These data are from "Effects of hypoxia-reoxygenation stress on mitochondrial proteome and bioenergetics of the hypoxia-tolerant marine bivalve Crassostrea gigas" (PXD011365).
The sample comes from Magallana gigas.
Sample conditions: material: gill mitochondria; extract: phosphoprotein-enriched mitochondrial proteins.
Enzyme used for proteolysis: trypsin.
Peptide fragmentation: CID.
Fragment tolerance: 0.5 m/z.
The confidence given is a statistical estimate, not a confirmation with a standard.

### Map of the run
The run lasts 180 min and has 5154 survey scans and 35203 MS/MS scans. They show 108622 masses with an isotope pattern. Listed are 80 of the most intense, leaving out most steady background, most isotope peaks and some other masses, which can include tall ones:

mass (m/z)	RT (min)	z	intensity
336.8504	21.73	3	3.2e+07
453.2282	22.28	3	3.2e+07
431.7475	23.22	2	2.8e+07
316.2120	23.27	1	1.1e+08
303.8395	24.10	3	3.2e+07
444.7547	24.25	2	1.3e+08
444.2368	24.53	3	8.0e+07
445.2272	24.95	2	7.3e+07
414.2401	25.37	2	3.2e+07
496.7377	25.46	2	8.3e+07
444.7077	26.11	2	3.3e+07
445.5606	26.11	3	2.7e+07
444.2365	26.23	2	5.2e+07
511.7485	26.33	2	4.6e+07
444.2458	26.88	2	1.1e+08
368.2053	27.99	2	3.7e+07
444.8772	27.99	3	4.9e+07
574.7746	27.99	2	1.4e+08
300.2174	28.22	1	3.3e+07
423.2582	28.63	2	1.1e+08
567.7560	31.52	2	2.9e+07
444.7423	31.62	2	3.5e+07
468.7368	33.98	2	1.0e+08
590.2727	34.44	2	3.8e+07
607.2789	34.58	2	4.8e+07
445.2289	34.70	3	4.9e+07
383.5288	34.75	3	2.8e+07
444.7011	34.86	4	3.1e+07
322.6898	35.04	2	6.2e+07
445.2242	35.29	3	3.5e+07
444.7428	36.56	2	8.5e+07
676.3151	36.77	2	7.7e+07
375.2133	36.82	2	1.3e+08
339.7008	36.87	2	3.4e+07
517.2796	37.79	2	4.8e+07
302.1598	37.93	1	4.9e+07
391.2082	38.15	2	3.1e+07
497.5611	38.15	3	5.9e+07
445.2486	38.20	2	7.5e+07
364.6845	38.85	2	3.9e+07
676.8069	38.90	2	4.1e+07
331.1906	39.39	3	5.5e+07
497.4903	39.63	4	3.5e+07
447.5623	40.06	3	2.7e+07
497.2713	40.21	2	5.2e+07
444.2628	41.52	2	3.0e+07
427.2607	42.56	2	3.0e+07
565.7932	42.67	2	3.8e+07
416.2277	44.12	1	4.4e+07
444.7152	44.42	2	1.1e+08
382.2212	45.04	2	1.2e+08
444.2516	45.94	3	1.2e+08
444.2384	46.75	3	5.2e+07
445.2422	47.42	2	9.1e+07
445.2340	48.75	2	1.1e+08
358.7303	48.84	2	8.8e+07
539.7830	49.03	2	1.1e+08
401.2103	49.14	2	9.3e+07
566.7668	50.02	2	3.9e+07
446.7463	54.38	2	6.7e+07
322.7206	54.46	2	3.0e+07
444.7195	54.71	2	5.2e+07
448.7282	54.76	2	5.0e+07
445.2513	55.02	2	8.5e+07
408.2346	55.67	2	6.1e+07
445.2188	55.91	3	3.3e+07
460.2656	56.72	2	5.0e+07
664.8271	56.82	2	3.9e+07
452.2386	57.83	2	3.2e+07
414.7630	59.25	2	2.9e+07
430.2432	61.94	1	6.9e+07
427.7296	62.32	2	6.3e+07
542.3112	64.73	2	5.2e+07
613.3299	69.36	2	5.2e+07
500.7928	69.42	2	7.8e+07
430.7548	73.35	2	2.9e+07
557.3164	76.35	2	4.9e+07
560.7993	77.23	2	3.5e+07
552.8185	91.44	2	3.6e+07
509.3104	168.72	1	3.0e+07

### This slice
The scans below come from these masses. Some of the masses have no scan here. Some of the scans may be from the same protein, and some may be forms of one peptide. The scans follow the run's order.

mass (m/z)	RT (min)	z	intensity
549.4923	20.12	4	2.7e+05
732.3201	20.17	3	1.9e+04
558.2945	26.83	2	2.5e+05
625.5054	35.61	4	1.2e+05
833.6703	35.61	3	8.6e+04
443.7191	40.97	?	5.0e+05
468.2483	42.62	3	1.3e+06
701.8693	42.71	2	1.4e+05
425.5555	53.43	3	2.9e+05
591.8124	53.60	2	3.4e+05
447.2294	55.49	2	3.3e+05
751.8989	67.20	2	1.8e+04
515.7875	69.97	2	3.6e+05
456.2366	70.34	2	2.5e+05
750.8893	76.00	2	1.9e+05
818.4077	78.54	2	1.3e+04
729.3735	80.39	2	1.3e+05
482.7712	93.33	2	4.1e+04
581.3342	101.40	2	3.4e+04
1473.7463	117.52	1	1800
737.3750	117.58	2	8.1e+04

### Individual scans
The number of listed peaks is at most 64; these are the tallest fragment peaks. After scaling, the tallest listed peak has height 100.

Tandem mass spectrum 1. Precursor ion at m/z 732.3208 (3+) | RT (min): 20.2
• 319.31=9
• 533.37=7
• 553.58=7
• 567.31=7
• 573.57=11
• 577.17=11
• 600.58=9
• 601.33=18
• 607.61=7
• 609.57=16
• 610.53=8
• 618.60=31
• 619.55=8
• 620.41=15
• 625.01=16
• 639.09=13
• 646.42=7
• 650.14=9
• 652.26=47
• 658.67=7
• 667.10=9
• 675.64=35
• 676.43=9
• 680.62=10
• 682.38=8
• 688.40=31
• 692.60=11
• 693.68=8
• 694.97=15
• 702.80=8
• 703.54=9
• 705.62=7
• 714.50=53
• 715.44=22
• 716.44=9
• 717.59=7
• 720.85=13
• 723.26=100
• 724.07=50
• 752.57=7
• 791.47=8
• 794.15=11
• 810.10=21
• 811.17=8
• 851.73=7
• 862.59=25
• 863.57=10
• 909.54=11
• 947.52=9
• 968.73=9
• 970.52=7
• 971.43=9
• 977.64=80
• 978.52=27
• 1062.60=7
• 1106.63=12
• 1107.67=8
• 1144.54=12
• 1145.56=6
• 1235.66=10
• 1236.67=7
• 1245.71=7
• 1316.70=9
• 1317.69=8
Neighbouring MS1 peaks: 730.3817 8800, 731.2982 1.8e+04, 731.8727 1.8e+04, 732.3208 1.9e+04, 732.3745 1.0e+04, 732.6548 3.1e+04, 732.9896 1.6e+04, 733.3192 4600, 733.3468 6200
Plausible peptides:
1. LKHDDSDNAHDGVVDEKADD [0.99]
Labelled peaks: 600.58: y11++; 609.57: b5; 610.53: b5 iso1; 625.01: b11++; 652.26: y18+++; 688.40: b19+++; 692.60: y6; 752.57: b14++; 791.47: y7; 794.15: y15++; 810.10: b15++; 851.73: y16++; 947.52: y9; 968.73: y18-H2O++ or a9; 977.64: y18++; 1062.60: y10

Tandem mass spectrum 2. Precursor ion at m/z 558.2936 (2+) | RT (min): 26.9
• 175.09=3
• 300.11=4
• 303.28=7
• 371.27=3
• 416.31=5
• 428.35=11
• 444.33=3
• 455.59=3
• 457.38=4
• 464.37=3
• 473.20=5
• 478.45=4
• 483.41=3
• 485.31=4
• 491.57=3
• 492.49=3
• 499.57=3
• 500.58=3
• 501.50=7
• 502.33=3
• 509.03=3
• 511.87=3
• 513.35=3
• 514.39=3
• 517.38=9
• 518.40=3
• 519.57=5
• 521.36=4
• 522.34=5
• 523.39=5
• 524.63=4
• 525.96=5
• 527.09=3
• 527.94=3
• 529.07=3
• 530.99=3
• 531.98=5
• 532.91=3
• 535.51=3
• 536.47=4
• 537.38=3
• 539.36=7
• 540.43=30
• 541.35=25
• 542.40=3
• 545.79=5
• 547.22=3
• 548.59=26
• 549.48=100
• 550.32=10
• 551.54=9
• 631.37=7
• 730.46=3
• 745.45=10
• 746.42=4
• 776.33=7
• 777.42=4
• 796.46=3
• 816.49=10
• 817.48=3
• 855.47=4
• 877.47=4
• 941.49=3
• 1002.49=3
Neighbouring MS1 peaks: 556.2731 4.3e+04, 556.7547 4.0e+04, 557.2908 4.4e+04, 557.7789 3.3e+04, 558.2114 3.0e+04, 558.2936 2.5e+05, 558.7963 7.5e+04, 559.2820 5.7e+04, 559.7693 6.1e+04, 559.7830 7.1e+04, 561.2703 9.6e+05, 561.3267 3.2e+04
Plausible peptides:
1. LGEANNTIQR [0.99]
Labelled peaks: 175.09: y1; 300.11: b3; 303.28: y2; 371.27: b4; 416.31: y3; 485.31: b5; 517.38: y4; 518.40: y4 iso1; 549.48: p-H2O++; 631.37: y5; 745.45: y6; 746.42: y6 iso1; 796.46: b8-NH3; 816.49: y7; 817.48: y7 iso1; 941.49: b9; 1002.49: y9

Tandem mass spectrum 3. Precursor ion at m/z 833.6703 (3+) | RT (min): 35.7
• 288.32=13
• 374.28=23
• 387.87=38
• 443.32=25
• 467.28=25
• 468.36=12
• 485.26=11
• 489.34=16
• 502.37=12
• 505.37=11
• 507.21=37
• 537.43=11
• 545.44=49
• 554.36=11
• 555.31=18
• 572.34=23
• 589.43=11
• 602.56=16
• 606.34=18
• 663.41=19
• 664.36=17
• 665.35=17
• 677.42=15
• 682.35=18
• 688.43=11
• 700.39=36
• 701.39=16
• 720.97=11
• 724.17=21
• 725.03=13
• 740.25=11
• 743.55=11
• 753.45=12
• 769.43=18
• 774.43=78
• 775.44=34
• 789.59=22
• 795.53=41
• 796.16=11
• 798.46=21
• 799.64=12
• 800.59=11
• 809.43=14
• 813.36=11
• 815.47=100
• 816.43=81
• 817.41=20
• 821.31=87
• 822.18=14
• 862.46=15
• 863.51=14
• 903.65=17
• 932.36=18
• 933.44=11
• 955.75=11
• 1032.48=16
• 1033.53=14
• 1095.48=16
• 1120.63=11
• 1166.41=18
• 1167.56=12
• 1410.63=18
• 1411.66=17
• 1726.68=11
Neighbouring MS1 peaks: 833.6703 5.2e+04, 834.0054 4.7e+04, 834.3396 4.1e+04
Plausible peptides:
1. DTEEDRGEYAEN(deam)GEEPGDDKSR [0.95]
Labelled peaks: 387.87: y7++; 505.37: y4; 545.44: y10++; 572.34: b5-H2O; 677.42: y6; 774.43: y7; 775.44: y7 iso1; 795.53: y21+++; 903.65: y8 or b16-NH3++; 932.36: b8; 933.44: b8 iso1; 955.75: y17++; 1032.48: y9; 1095.48: b9; 1166.41: b10; 1167.56: b10 iso1; 1410.63: b12; 1411.66: b12 iso1

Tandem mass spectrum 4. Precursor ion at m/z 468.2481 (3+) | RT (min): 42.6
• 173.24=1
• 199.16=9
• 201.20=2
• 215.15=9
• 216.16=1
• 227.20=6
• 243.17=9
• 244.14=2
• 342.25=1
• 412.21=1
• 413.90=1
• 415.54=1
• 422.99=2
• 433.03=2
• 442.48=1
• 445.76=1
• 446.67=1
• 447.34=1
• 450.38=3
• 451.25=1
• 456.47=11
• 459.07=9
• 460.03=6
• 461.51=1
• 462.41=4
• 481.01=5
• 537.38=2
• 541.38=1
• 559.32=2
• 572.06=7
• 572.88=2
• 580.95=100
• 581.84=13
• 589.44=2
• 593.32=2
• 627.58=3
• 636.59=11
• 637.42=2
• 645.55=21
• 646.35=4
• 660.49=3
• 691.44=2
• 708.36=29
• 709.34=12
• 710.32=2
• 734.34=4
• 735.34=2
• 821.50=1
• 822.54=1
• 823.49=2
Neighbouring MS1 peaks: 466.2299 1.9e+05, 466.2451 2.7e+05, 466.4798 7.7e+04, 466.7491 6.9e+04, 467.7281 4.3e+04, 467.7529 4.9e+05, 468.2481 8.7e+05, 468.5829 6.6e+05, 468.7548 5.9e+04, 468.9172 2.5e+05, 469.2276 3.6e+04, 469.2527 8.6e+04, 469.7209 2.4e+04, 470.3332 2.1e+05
Plausible peptides:
1. LESIHYTVQQGK [0.99]
Labelled peaks: 215.15: a2; 243.17: b2; 462.41: p-H2O+++; 481.01: y8++; 537.38: y9++; 559.32: y5; 580.95: y10++; 636.59: y11-H2O++; 645.55: y11++; 660.49: y6; 823.49: y7

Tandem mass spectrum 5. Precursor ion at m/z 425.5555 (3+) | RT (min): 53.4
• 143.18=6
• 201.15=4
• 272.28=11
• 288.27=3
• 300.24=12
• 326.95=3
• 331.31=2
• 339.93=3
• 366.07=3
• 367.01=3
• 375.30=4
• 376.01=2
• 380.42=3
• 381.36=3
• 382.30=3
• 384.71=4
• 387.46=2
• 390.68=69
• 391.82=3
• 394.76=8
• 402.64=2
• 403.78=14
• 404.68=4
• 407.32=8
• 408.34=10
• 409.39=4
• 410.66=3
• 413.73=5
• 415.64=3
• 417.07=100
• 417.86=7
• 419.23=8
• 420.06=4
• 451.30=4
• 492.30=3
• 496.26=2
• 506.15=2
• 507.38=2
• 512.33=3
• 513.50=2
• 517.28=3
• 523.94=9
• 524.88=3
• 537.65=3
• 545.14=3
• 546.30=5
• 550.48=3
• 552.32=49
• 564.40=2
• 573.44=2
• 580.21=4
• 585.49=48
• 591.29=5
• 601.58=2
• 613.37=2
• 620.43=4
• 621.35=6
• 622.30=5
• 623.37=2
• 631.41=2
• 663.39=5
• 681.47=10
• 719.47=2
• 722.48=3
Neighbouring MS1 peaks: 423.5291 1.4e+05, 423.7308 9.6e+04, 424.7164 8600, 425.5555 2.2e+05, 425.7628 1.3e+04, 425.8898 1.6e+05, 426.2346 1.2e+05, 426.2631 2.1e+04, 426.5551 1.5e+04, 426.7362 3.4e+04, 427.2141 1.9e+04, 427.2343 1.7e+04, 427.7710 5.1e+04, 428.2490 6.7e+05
Plausible peptides: unassigned

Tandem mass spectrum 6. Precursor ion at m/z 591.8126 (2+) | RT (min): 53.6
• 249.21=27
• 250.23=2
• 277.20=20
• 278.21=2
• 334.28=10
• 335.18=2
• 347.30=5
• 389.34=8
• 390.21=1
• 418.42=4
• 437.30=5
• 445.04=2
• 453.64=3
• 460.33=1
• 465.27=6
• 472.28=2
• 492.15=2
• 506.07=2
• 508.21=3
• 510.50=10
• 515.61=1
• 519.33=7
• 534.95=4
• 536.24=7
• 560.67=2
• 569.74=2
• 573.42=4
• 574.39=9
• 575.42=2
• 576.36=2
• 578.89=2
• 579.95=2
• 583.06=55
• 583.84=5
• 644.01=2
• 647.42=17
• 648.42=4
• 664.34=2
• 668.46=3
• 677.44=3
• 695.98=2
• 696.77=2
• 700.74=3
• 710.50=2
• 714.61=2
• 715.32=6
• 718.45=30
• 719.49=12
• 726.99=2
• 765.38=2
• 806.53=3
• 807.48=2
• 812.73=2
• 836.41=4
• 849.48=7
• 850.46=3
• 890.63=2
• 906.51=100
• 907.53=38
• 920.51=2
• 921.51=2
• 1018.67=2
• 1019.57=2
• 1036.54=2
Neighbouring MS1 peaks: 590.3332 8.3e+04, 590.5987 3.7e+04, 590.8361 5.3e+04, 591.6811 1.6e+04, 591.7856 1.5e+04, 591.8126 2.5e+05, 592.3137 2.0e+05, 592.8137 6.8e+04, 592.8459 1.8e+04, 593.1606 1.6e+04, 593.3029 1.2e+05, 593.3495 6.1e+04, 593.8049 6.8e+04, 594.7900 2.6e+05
Plausible peptides:
1. YLGMAQTATVK [0.99]
Labelled peaks: 249.21: a2; 277.20: b2; 334.28: b3; 347.30: y3; 418.42: y4; 437.30: a4; 465.27: b4; 510.50: y10++; 519.33: y5; 536.24: b5; 583.06: p-H2O++; 647.42: y6; 648.42: y6 iso1; 664.34: b6; 718.45: y7; 719.49: y7 iso1; 765.38: b7; 836.41: b8; 849.48: y8; 850.46: y8 iso1; 906.51: y9; 907.53: y9 iso1; 1036.54: b10

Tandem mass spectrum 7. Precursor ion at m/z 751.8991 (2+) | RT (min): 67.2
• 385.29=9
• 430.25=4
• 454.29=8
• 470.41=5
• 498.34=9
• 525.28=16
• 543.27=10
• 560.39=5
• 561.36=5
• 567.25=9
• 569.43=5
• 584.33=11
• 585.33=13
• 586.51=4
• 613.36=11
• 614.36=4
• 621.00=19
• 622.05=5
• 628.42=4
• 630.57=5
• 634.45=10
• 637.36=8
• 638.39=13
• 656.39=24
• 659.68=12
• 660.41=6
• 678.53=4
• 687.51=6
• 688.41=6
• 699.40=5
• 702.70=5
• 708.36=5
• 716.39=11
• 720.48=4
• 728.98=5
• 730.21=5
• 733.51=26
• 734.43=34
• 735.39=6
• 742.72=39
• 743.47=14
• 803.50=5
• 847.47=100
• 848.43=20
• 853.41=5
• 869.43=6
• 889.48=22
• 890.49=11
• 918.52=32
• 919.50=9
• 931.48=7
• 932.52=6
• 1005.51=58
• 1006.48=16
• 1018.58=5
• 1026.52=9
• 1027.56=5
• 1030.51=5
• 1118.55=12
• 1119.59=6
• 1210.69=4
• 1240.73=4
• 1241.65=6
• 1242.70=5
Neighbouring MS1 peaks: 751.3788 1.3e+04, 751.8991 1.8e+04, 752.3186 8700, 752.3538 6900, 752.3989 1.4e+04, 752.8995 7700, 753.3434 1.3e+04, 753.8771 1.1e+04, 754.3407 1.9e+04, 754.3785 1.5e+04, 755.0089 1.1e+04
Plausible peptides:
1. IAAEISAPLC(pam)QTSK [0.35]
2. something unlisted [0.65]
Labelled peaks: 385.29: b4; 470.41: a5; 498.34: b5; 567.25: b6-H2O; 585.33: b6; 586.51: b6 iso1; 628.42: a7; 637.36: y5; 638.39: b7-H2O; 656.39: b7; 742.72: p-H2O++; 847.47: y7; 848.43: y7 iso1; 918.52: y8; 919.50: y8 iso1; 1005.51: y9; 1006.48: y9 iso1; 1118.55: y10; 1119.59: y10 iso1; 1241.65: a12

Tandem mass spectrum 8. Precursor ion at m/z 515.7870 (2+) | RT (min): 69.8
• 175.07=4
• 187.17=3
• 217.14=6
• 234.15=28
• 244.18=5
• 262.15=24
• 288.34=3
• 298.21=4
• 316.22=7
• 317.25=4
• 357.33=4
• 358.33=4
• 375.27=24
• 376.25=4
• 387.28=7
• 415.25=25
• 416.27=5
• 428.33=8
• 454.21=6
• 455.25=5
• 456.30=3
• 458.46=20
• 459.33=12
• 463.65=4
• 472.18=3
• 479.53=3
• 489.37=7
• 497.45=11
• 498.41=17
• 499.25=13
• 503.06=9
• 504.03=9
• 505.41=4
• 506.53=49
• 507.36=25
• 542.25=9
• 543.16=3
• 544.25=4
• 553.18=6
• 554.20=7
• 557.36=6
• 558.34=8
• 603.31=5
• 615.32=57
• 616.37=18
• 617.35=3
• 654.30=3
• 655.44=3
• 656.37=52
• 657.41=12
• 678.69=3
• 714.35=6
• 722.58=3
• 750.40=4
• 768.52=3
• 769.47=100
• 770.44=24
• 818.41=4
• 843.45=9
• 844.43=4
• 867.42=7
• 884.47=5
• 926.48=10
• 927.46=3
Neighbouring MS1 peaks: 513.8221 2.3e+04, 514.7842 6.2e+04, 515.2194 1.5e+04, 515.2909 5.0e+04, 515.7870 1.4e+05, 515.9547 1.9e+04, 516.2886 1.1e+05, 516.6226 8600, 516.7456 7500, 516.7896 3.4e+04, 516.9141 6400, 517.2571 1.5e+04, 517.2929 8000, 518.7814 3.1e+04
Plausible peptides:
1. NFLNNPALK [0.99]
Labelled peaks: 234.15: a2; 244.18: b2-H2O; 262.15: b2; 357.33: b3-H2O; 375.27: b3; 376.25: b3 iso1; 428.33: y4; 472.18: b4-NH3; 489.37: b4; 506.53: p-H2O++; 542.25: y5; 543.16: y5 iso1; 603.31: b5; 656.37: y6; 657.41: y6 iso1; 769.47: y7; 770.44: y7 iso1; 867.42: b8-NH3; 884.47: b8

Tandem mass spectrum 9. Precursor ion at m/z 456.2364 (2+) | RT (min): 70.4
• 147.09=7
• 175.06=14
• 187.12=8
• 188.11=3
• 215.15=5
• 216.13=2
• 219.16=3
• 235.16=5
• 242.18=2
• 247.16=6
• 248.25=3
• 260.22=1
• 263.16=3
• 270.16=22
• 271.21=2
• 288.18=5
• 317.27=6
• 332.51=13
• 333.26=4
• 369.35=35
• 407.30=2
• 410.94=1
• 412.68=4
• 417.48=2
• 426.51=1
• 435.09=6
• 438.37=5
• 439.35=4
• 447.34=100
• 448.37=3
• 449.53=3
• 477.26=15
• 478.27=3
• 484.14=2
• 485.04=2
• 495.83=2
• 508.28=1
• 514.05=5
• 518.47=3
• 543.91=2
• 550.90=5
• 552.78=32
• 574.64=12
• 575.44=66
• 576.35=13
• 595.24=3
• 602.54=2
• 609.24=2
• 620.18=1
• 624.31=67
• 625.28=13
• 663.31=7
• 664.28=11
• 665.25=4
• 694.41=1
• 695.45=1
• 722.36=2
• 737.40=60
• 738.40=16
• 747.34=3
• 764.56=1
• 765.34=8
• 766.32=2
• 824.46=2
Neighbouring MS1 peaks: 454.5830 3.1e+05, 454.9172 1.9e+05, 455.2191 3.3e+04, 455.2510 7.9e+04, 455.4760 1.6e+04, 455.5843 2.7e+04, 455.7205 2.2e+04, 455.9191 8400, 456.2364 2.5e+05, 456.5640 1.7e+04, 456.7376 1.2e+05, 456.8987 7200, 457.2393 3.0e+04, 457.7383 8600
Plausible peptides:
1. SSLFC(cam)GLK [0.99]
Labelled peaks: 175.06: b2; 270.16: b3-H2O; 288.18: b3; 317.27: y3; 369.35: y6++; 412.68: y7++; 435.09: b4; 447.34: p-H2O++; 477.26: y4; 478.27: y4 iso1; 595.24: b5; 624.31: y5; 625.28: y5 iso1; 737.40: y6; 738.40: y6 iso1; 747.34: b7-H2O; 765.34: b7; 766.32: b7 iso1

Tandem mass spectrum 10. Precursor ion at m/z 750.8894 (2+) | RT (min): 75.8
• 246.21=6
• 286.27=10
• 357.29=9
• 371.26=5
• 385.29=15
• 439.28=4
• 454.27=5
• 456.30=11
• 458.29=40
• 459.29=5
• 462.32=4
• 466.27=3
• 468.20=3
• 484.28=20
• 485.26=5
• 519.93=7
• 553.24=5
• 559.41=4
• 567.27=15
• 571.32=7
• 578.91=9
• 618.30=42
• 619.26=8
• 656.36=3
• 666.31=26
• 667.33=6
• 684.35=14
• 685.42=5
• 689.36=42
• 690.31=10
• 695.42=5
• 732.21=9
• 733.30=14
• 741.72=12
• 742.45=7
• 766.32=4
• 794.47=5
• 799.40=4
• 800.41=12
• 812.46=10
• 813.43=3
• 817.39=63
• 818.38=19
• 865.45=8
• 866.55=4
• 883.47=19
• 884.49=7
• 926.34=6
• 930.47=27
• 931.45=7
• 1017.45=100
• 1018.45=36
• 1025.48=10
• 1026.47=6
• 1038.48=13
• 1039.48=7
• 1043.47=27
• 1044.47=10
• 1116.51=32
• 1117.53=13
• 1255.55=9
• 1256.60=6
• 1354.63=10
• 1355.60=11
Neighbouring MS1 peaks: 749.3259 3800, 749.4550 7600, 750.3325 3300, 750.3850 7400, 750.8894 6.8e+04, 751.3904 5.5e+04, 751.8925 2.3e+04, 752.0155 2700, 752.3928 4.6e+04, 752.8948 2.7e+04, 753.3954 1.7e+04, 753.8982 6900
Plausible peptides:
1. LGDVVSIQAC(cam)PDVK [0.99]
Labelled peaks: 246.21: y2; 286.27: b3; 357.29: a4; 385.29: b4; 456.30: a5; 458.29: y4; 459.29: y4 iso1; 466.27: b5-H2O; 484.28: b5; 485.26: b5 iso1; 553.24: b6-H2O; 571.32: b6; 618.30: y5; 619.26: y5 iso1; 656.36: a7; 666.31: b7-H2O or y12++; 684.35: b7; 685.42: b7 iso1; 689.36: y6; 690.31: y6 iso1; 741.72: p-H2O++; 794.47: b8-H2O; 799.40: y7-H2O; 800.41: y7-NH3; 812.46: b8; 813.43: b8 iso1; 817.39: y7; 818.38: y7 iso1; 865.45: b9-H2O; 883.47: b9; 884.49: b9 iso1; 930.47: y8; 931.45: y8 iso1; 1017.45: y9; 1018.45: y9 iso1; 1025.48: b10-H2O; 1043.47: b10; 1044.47: b10 iso1; 1116.51: y10; 1117.53: y10 iso1; 1255.55: b12; 1256.60: b12 iso1; 1354.63: b13

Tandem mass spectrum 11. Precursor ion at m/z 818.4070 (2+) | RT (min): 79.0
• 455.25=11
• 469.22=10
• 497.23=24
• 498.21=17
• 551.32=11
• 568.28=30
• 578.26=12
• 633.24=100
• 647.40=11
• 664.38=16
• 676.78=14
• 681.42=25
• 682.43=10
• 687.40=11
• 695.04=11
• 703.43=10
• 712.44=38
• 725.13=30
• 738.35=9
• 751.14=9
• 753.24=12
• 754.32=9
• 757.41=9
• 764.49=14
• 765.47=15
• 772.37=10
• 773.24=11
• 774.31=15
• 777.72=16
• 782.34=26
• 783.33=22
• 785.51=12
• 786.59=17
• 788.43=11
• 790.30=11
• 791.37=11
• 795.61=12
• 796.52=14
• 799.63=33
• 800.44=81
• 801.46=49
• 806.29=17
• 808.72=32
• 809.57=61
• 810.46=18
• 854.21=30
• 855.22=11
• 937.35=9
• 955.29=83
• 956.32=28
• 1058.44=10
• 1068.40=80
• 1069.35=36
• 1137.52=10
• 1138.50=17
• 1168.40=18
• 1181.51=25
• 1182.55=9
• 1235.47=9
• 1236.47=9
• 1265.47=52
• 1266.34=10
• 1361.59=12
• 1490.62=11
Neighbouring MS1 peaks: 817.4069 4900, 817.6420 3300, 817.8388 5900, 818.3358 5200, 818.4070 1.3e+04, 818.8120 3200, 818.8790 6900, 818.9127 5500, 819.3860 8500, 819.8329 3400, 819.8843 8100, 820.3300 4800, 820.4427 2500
Plausible peptides:
1. VINQLLTEM(ox)DGMGAK [0.98]
Labelled peaks: 455.25: b4; 551.32: b5-NH3; 568.28: b5; 578.26: y6; 664.38: b6-NH3; 681.42: b6; 682.43: b6 iso1; 712.44: y13++; 725.13: y7; 764.49: b7-H2O; 765.47: b7-NH3; 782.34: b7; 809.57: p-H2O++; 854.21: y8; 855.22: y8 iso1; 937.35: y9-H2O; 955.29: y9; 956.32: y9 iso1; 1058.44: b9; 1068.40: y10; 1069.35: y10 iso1; 1181.51: y11; 1182.55: y11 iso1; 1361.59: b12

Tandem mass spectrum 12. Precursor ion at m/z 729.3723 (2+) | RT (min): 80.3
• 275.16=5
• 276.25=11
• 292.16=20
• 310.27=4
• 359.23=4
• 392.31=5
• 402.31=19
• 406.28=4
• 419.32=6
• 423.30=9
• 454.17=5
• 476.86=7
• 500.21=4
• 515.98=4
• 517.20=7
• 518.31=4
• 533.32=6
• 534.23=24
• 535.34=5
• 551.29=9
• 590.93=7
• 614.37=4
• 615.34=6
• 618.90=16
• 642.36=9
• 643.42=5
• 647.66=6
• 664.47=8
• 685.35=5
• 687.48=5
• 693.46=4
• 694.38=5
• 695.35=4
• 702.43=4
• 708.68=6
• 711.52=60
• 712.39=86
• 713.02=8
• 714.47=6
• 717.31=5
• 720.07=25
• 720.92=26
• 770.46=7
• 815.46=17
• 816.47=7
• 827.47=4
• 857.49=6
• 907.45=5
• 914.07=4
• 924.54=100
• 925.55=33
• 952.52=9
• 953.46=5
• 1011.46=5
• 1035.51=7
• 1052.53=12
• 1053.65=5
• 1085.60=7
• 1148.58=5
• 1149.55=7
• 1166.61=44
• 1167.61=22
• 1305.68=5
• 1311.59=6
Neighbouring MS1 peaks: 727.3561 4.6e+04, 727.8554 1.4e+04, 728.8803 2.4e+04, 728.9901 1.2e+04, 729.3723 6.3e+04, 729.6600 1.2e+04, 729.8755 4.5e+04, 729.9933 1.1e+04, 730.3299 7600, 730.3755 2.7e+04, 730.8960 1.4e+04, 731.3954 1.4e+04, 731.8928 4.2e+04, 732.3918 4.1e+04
Plausible peptides:
1. YQNQPYLQLYK [0.99]
Labelled peaks: 275.16: b2-NH3; 292.16: b2; 310.27: y2; 423.30: y3; 517.20: b4-NH3; 533.32: y4-H2O; 534.23: b4; 535.34: b4 iso1; 551.29: y4; 664.47: y5; 827.47: y6; 924.54: y7; 925.55: y7 iso1; 1035.51: b8; 1052.53: y8; 1053.65: y8 iso1; 1148.58: b9; 1149.55: y9-NH3; 1166.61: y9; 1167.61: y9 iso1; 1311.59: b10

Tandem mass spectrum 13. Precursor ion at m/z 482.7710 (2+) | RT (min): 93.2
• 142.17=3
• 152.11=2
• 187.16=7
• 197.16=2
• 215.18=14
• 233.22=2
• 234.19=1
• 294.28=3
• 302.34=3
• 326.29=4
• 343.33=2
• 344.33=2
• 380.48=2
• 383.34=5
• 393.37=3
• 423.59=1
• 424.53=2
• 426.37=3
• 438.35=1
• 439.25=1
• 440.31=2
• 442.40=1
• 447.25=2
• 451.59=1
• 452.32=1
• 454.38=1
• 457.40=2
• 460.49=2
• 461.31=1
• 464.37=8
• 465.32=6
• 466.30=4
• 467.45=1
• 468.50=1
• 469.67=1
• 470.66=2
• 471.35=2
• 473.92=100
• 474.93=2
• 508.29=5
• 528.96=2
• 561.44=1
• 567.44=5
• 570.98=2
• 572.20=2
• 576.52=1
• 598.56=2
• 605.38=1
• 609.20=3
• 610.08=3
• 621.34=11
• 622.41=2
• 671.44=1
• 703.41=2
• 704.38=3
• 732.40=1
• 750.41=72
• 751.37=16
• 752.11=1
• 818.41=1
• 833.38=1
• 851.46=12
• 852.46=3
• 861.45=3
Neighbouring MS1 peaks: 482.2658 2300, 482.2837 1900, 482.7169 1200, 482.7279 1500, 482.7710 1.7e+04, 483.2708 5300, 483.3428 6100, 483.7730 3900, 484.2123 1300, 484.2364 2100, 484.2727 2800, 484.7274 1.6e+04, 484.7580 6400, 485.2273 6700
Plausible peptides:
1. LTELDVFK [0.99]
Labelled peaks: 187.16: a2; 197.16: b2-H2O; 215.18: b2; 294.28: y2; 326.29: b3-H2O; 393.37: y3; 426.37: y7++; 457.40: b4; 473.92: p-H2O++; 508.29: y4; 621.34: y5; 622.41: y5 iso1; 750.41: y6; 751.37: y6 iso1; 851.46: y7; 852.46: y7 iso1

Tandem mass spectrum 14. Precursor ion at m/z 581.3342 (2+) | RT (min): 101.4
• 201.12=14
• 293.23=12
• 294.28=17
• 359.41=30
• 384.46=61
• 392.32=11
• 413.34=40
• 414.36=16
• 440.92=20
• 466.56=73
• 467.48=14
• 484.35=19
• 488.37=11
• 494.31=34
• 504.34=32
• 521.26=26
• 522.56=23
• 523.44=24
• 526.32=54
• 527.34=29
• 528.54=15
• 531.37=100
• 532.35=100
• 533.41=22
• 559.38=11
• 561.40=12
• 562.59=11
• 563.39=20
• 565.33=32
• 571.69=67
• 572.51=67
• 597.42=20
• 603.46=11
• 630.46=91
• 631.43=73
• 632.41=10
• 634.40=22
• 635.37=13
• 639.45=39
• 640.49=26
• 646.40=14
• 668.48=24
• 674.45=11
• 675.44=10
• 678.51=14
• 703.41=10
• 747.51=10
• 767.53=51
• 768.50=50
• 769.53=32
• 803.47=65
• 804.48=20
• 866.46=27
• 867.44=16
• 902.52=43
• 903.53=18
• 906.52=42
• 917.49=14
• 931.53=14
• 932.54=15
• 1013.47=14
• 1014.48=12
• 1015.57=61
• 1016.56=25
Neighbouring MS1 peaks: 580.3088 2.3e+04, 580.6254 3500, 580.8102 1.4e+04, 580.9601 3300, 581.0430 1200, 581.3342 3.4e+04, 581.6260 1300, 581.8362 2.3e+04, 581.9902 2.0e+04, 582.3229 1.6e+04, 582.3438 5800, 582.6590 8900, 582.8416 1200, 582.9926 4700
Plausible peptides:
1. (pyro)-QGLLHVGDVIK [0.99]
Labelled peaks: 359.41: y3; 384.46: y7++; 440.92: y8++; 531.37: y5; 532.35: b5; 533.41: b5 iso1; 603.46: a6; 630.46: y6; 767.53: y7; 803.47: b8; 804.48: b8 iso1; 902.52: b9; 903.53: b9 iso1; 1015.57: b10; 1016.56: b10 iso1

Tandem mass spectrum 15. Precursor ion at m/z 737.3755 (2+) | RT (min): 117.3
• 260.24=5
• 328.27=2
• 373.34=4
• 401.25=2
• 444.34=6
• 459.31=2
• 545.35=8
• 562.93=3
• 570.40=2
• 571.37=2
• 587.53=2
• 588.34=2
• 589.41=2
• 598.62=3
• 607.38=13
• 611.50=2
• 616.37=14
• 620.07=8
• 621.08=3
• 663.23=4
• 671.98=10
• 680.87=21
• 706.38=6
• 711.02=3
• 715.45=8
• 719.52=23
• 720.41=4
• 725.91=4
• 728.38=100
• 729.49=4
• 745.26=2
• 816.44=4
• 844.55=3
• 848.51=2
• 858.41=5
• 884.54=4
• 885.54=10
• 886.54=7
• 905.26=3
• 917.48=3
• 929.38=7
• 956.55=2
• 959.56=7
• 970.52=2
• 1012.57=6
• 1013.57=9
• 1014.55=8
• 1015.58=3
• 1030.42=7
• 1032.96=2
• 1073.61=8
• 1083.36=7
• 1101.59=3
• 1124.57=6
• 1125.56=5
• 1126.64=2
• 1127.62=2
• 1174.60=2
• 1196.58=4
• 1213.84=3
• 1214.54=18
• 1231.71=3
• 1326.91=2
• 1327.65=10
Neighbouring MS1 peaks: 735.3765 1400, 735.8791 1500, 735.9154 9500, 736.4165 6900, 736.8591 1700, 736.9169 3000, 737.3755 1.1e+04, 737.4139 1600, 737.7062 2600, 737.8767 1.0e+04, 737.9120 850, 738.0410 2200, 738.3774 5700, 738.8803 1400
Plausible peptides:
1. (ac)-AEGTNDDLATAILK [0.99]
Labelled peaks: 260.24: y2; 373.34: y3; 401.25: b4; 444.34: y4; 545.35: y5; 607.38: y12-H2O++; 616.37: y6; 671.98: y13-H2O++; 680.87: y13++; 728.38: p-H2O++; 745.26: b7; 844.55: y8; 858.41: b8; 929.38: b9; 959.56: y9; 1030.42: b10; 1073.61: y10; 1083.36: b11-H2O; 1101.59: b11; 1196.58: b12-H2O; 1214.54: b12; 1231.71: y12; 1327.65: b13

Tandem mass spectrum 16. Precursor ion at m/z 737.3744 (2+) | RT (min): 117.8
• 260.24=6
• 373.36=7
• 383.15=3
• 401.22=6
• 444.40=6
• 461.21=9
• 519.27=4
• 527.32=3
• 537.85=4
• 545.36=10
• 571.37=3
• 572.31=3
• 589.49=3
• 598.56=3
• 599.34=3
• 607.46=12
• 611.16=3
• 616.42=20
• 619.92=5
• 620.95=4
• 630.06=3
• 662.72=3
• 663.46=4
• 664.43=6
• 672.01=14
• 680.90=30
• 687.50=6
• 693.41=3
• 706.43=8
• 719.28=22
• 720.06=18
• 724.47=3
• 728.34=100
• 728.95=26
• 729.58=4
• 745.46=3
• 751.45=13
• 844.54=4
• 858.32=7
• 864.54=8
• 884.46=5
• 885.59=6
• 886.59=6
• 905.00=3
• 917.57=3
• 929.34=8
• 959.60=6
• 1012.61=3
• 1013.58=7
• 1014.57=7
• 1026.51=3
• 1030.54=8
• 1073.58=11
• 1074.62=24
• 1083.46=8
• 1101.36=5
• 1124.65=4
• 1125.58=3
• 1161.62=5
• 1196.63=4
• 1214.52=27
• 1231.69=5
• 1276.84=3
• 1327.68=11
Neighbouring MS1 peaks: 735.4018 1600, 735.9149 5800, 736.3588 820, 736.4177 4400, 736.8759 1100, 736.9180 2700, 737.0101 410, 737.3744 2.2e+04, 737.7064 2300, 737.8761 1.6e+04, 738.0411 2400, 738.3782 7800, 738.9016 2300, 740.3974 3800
The same precursor as scan 15. Recurring here: scan 15's y4, y5, y6, y8, y9, y10, y12 and y13++.
Plausible peptides:
1. (ac)-AEGTNDDLATAILK [0.99]
Labelled peaks: 260.24: y2; 373.36: y3; 383.15: b4-H2O; 401.22: b4; 444.40: y4; 527.32: y5-H2O; 545.36: y5; 599.34: y6-NH3; 607.46: y12-H2O++; 616.42: y6; 672.01: y13-H2O++; 680.90: y13++; 728.34: p-H2O++; 844.54: y8; 858.32: b8; 929.34: b9; 959.60: y9; 1030.54: b10; 1073.58: y10; 1083.46: b11-H2O; 1101.36: b11; 1196.63: b12-H2O; 1214.52: b12; 1231.69: y12; 1327.68: b13

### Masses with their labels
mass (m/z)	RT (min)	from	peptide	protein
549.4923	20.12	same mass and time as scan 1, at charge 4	LKHDDSDNAHDGVVDEKADD	Methenyltetrahydrofolate synthase domain-containing protein (K1QRL6)
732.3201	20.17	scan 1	LKHDDSDNAHDGVVDEKADD	Methenyltetrahydrofolate synthase domain-containing protein (K1QRL6)
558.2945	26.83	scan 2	LGEANNTIQR	non-specific serine/threonine protein kinase (A0A8W8IFC9)
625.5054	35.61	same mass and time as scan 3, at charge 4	DTEEDRGEYAEN(deam)GEEPGDDKSR	Methenyltetrahydrofolate synthase domain-containing protein (K1QRL6)
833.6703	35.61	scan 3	DTEEDRGEYAEN(deam)GEEPGDDKSR	Methenyltetrahydrofolate synthase domain-containing protein (K1QRL6)
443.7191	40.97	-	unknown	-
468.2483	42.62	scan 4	LESIHYTVQQGK	MAGUK p55 subfamily member 2 (K1R4J0)
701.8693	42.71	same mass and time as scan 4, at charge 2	LESIHYTVQQGK	MAGUK p55 subfamily member 2 (K1R4J0)
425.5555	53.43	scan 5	unknown	-
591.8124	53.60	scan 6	YLGMAQTATVK	Band 7 domain-containing protein (A0A8W8L6N7)
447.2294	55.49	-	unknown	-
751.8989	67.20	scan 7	IAAEISAPLC(pam)QTSK (only a guess)	Band 7 domain-containing protein (A0A8W8L6N7), if the peptide is right
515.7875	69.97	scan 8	NFLNNPALK	MAGUK p55 subfamily member 2 (K1R4J0)
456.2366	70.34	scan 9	SSLFC(cam)GLK	MAGUK p55 subfamily member 2 (K1R4J0)
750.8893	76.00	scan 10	LGDVVSIQAC(cam)PDVK	vesicle-fusing ATPase (K1PVA1)
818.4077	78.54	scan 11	VINQLLTEM(ox)DGMGAK	vesicle-fusing ATPase (K1PVA1)
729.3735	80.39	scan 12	YQNQPYLQLYK	Large ribosomal subunit protein bL17m (A0A8W8MP53)
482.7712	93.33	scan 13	LTELDVFK	Methenyltetrahydrofolate synthase domain-containing protein (K1QRL6)
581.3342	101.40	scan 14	(pyro)-QGLLHVGDVIK	MAGUK p55 subfamily member 2 (K1R4J0)
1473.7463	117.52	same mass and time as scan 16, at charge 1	(ac)-AEGTNDDLATAILK	vesicle-fusing ATPase (K1PVA1)
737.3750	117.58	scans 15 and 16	(ac)-AEGTNDDLATAILK	vesicle-fusing ATPase (K1PVA1)

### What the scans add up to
- Scans 1, 3 and 13: 3 peptides of Methenyltetrahydrofolate synthase domain-containing protein (CGI_10014726, K1QRL6, Magallana gigas). These scans cover residues 62-69, 319-340 and 503-522 of its 522 residues.
- Scans 4, 8, 9 and 14: 4 peptides of MAGUK p55 subfamily member 2 (CGI_10022462, K1R4J0, Magallana gigas). These scans cover residues 302-310, 447-457, 578-585 and 756-767 of its 884 residues.
- Scans 10, 11, 15 and 16: 3 peptides of vesicle-fusing ATPase (CGI_10015152, K1PVA1, Magallana gigas). These scans cover residues 2-15, 93-106 and 597-611 of its 799 residues.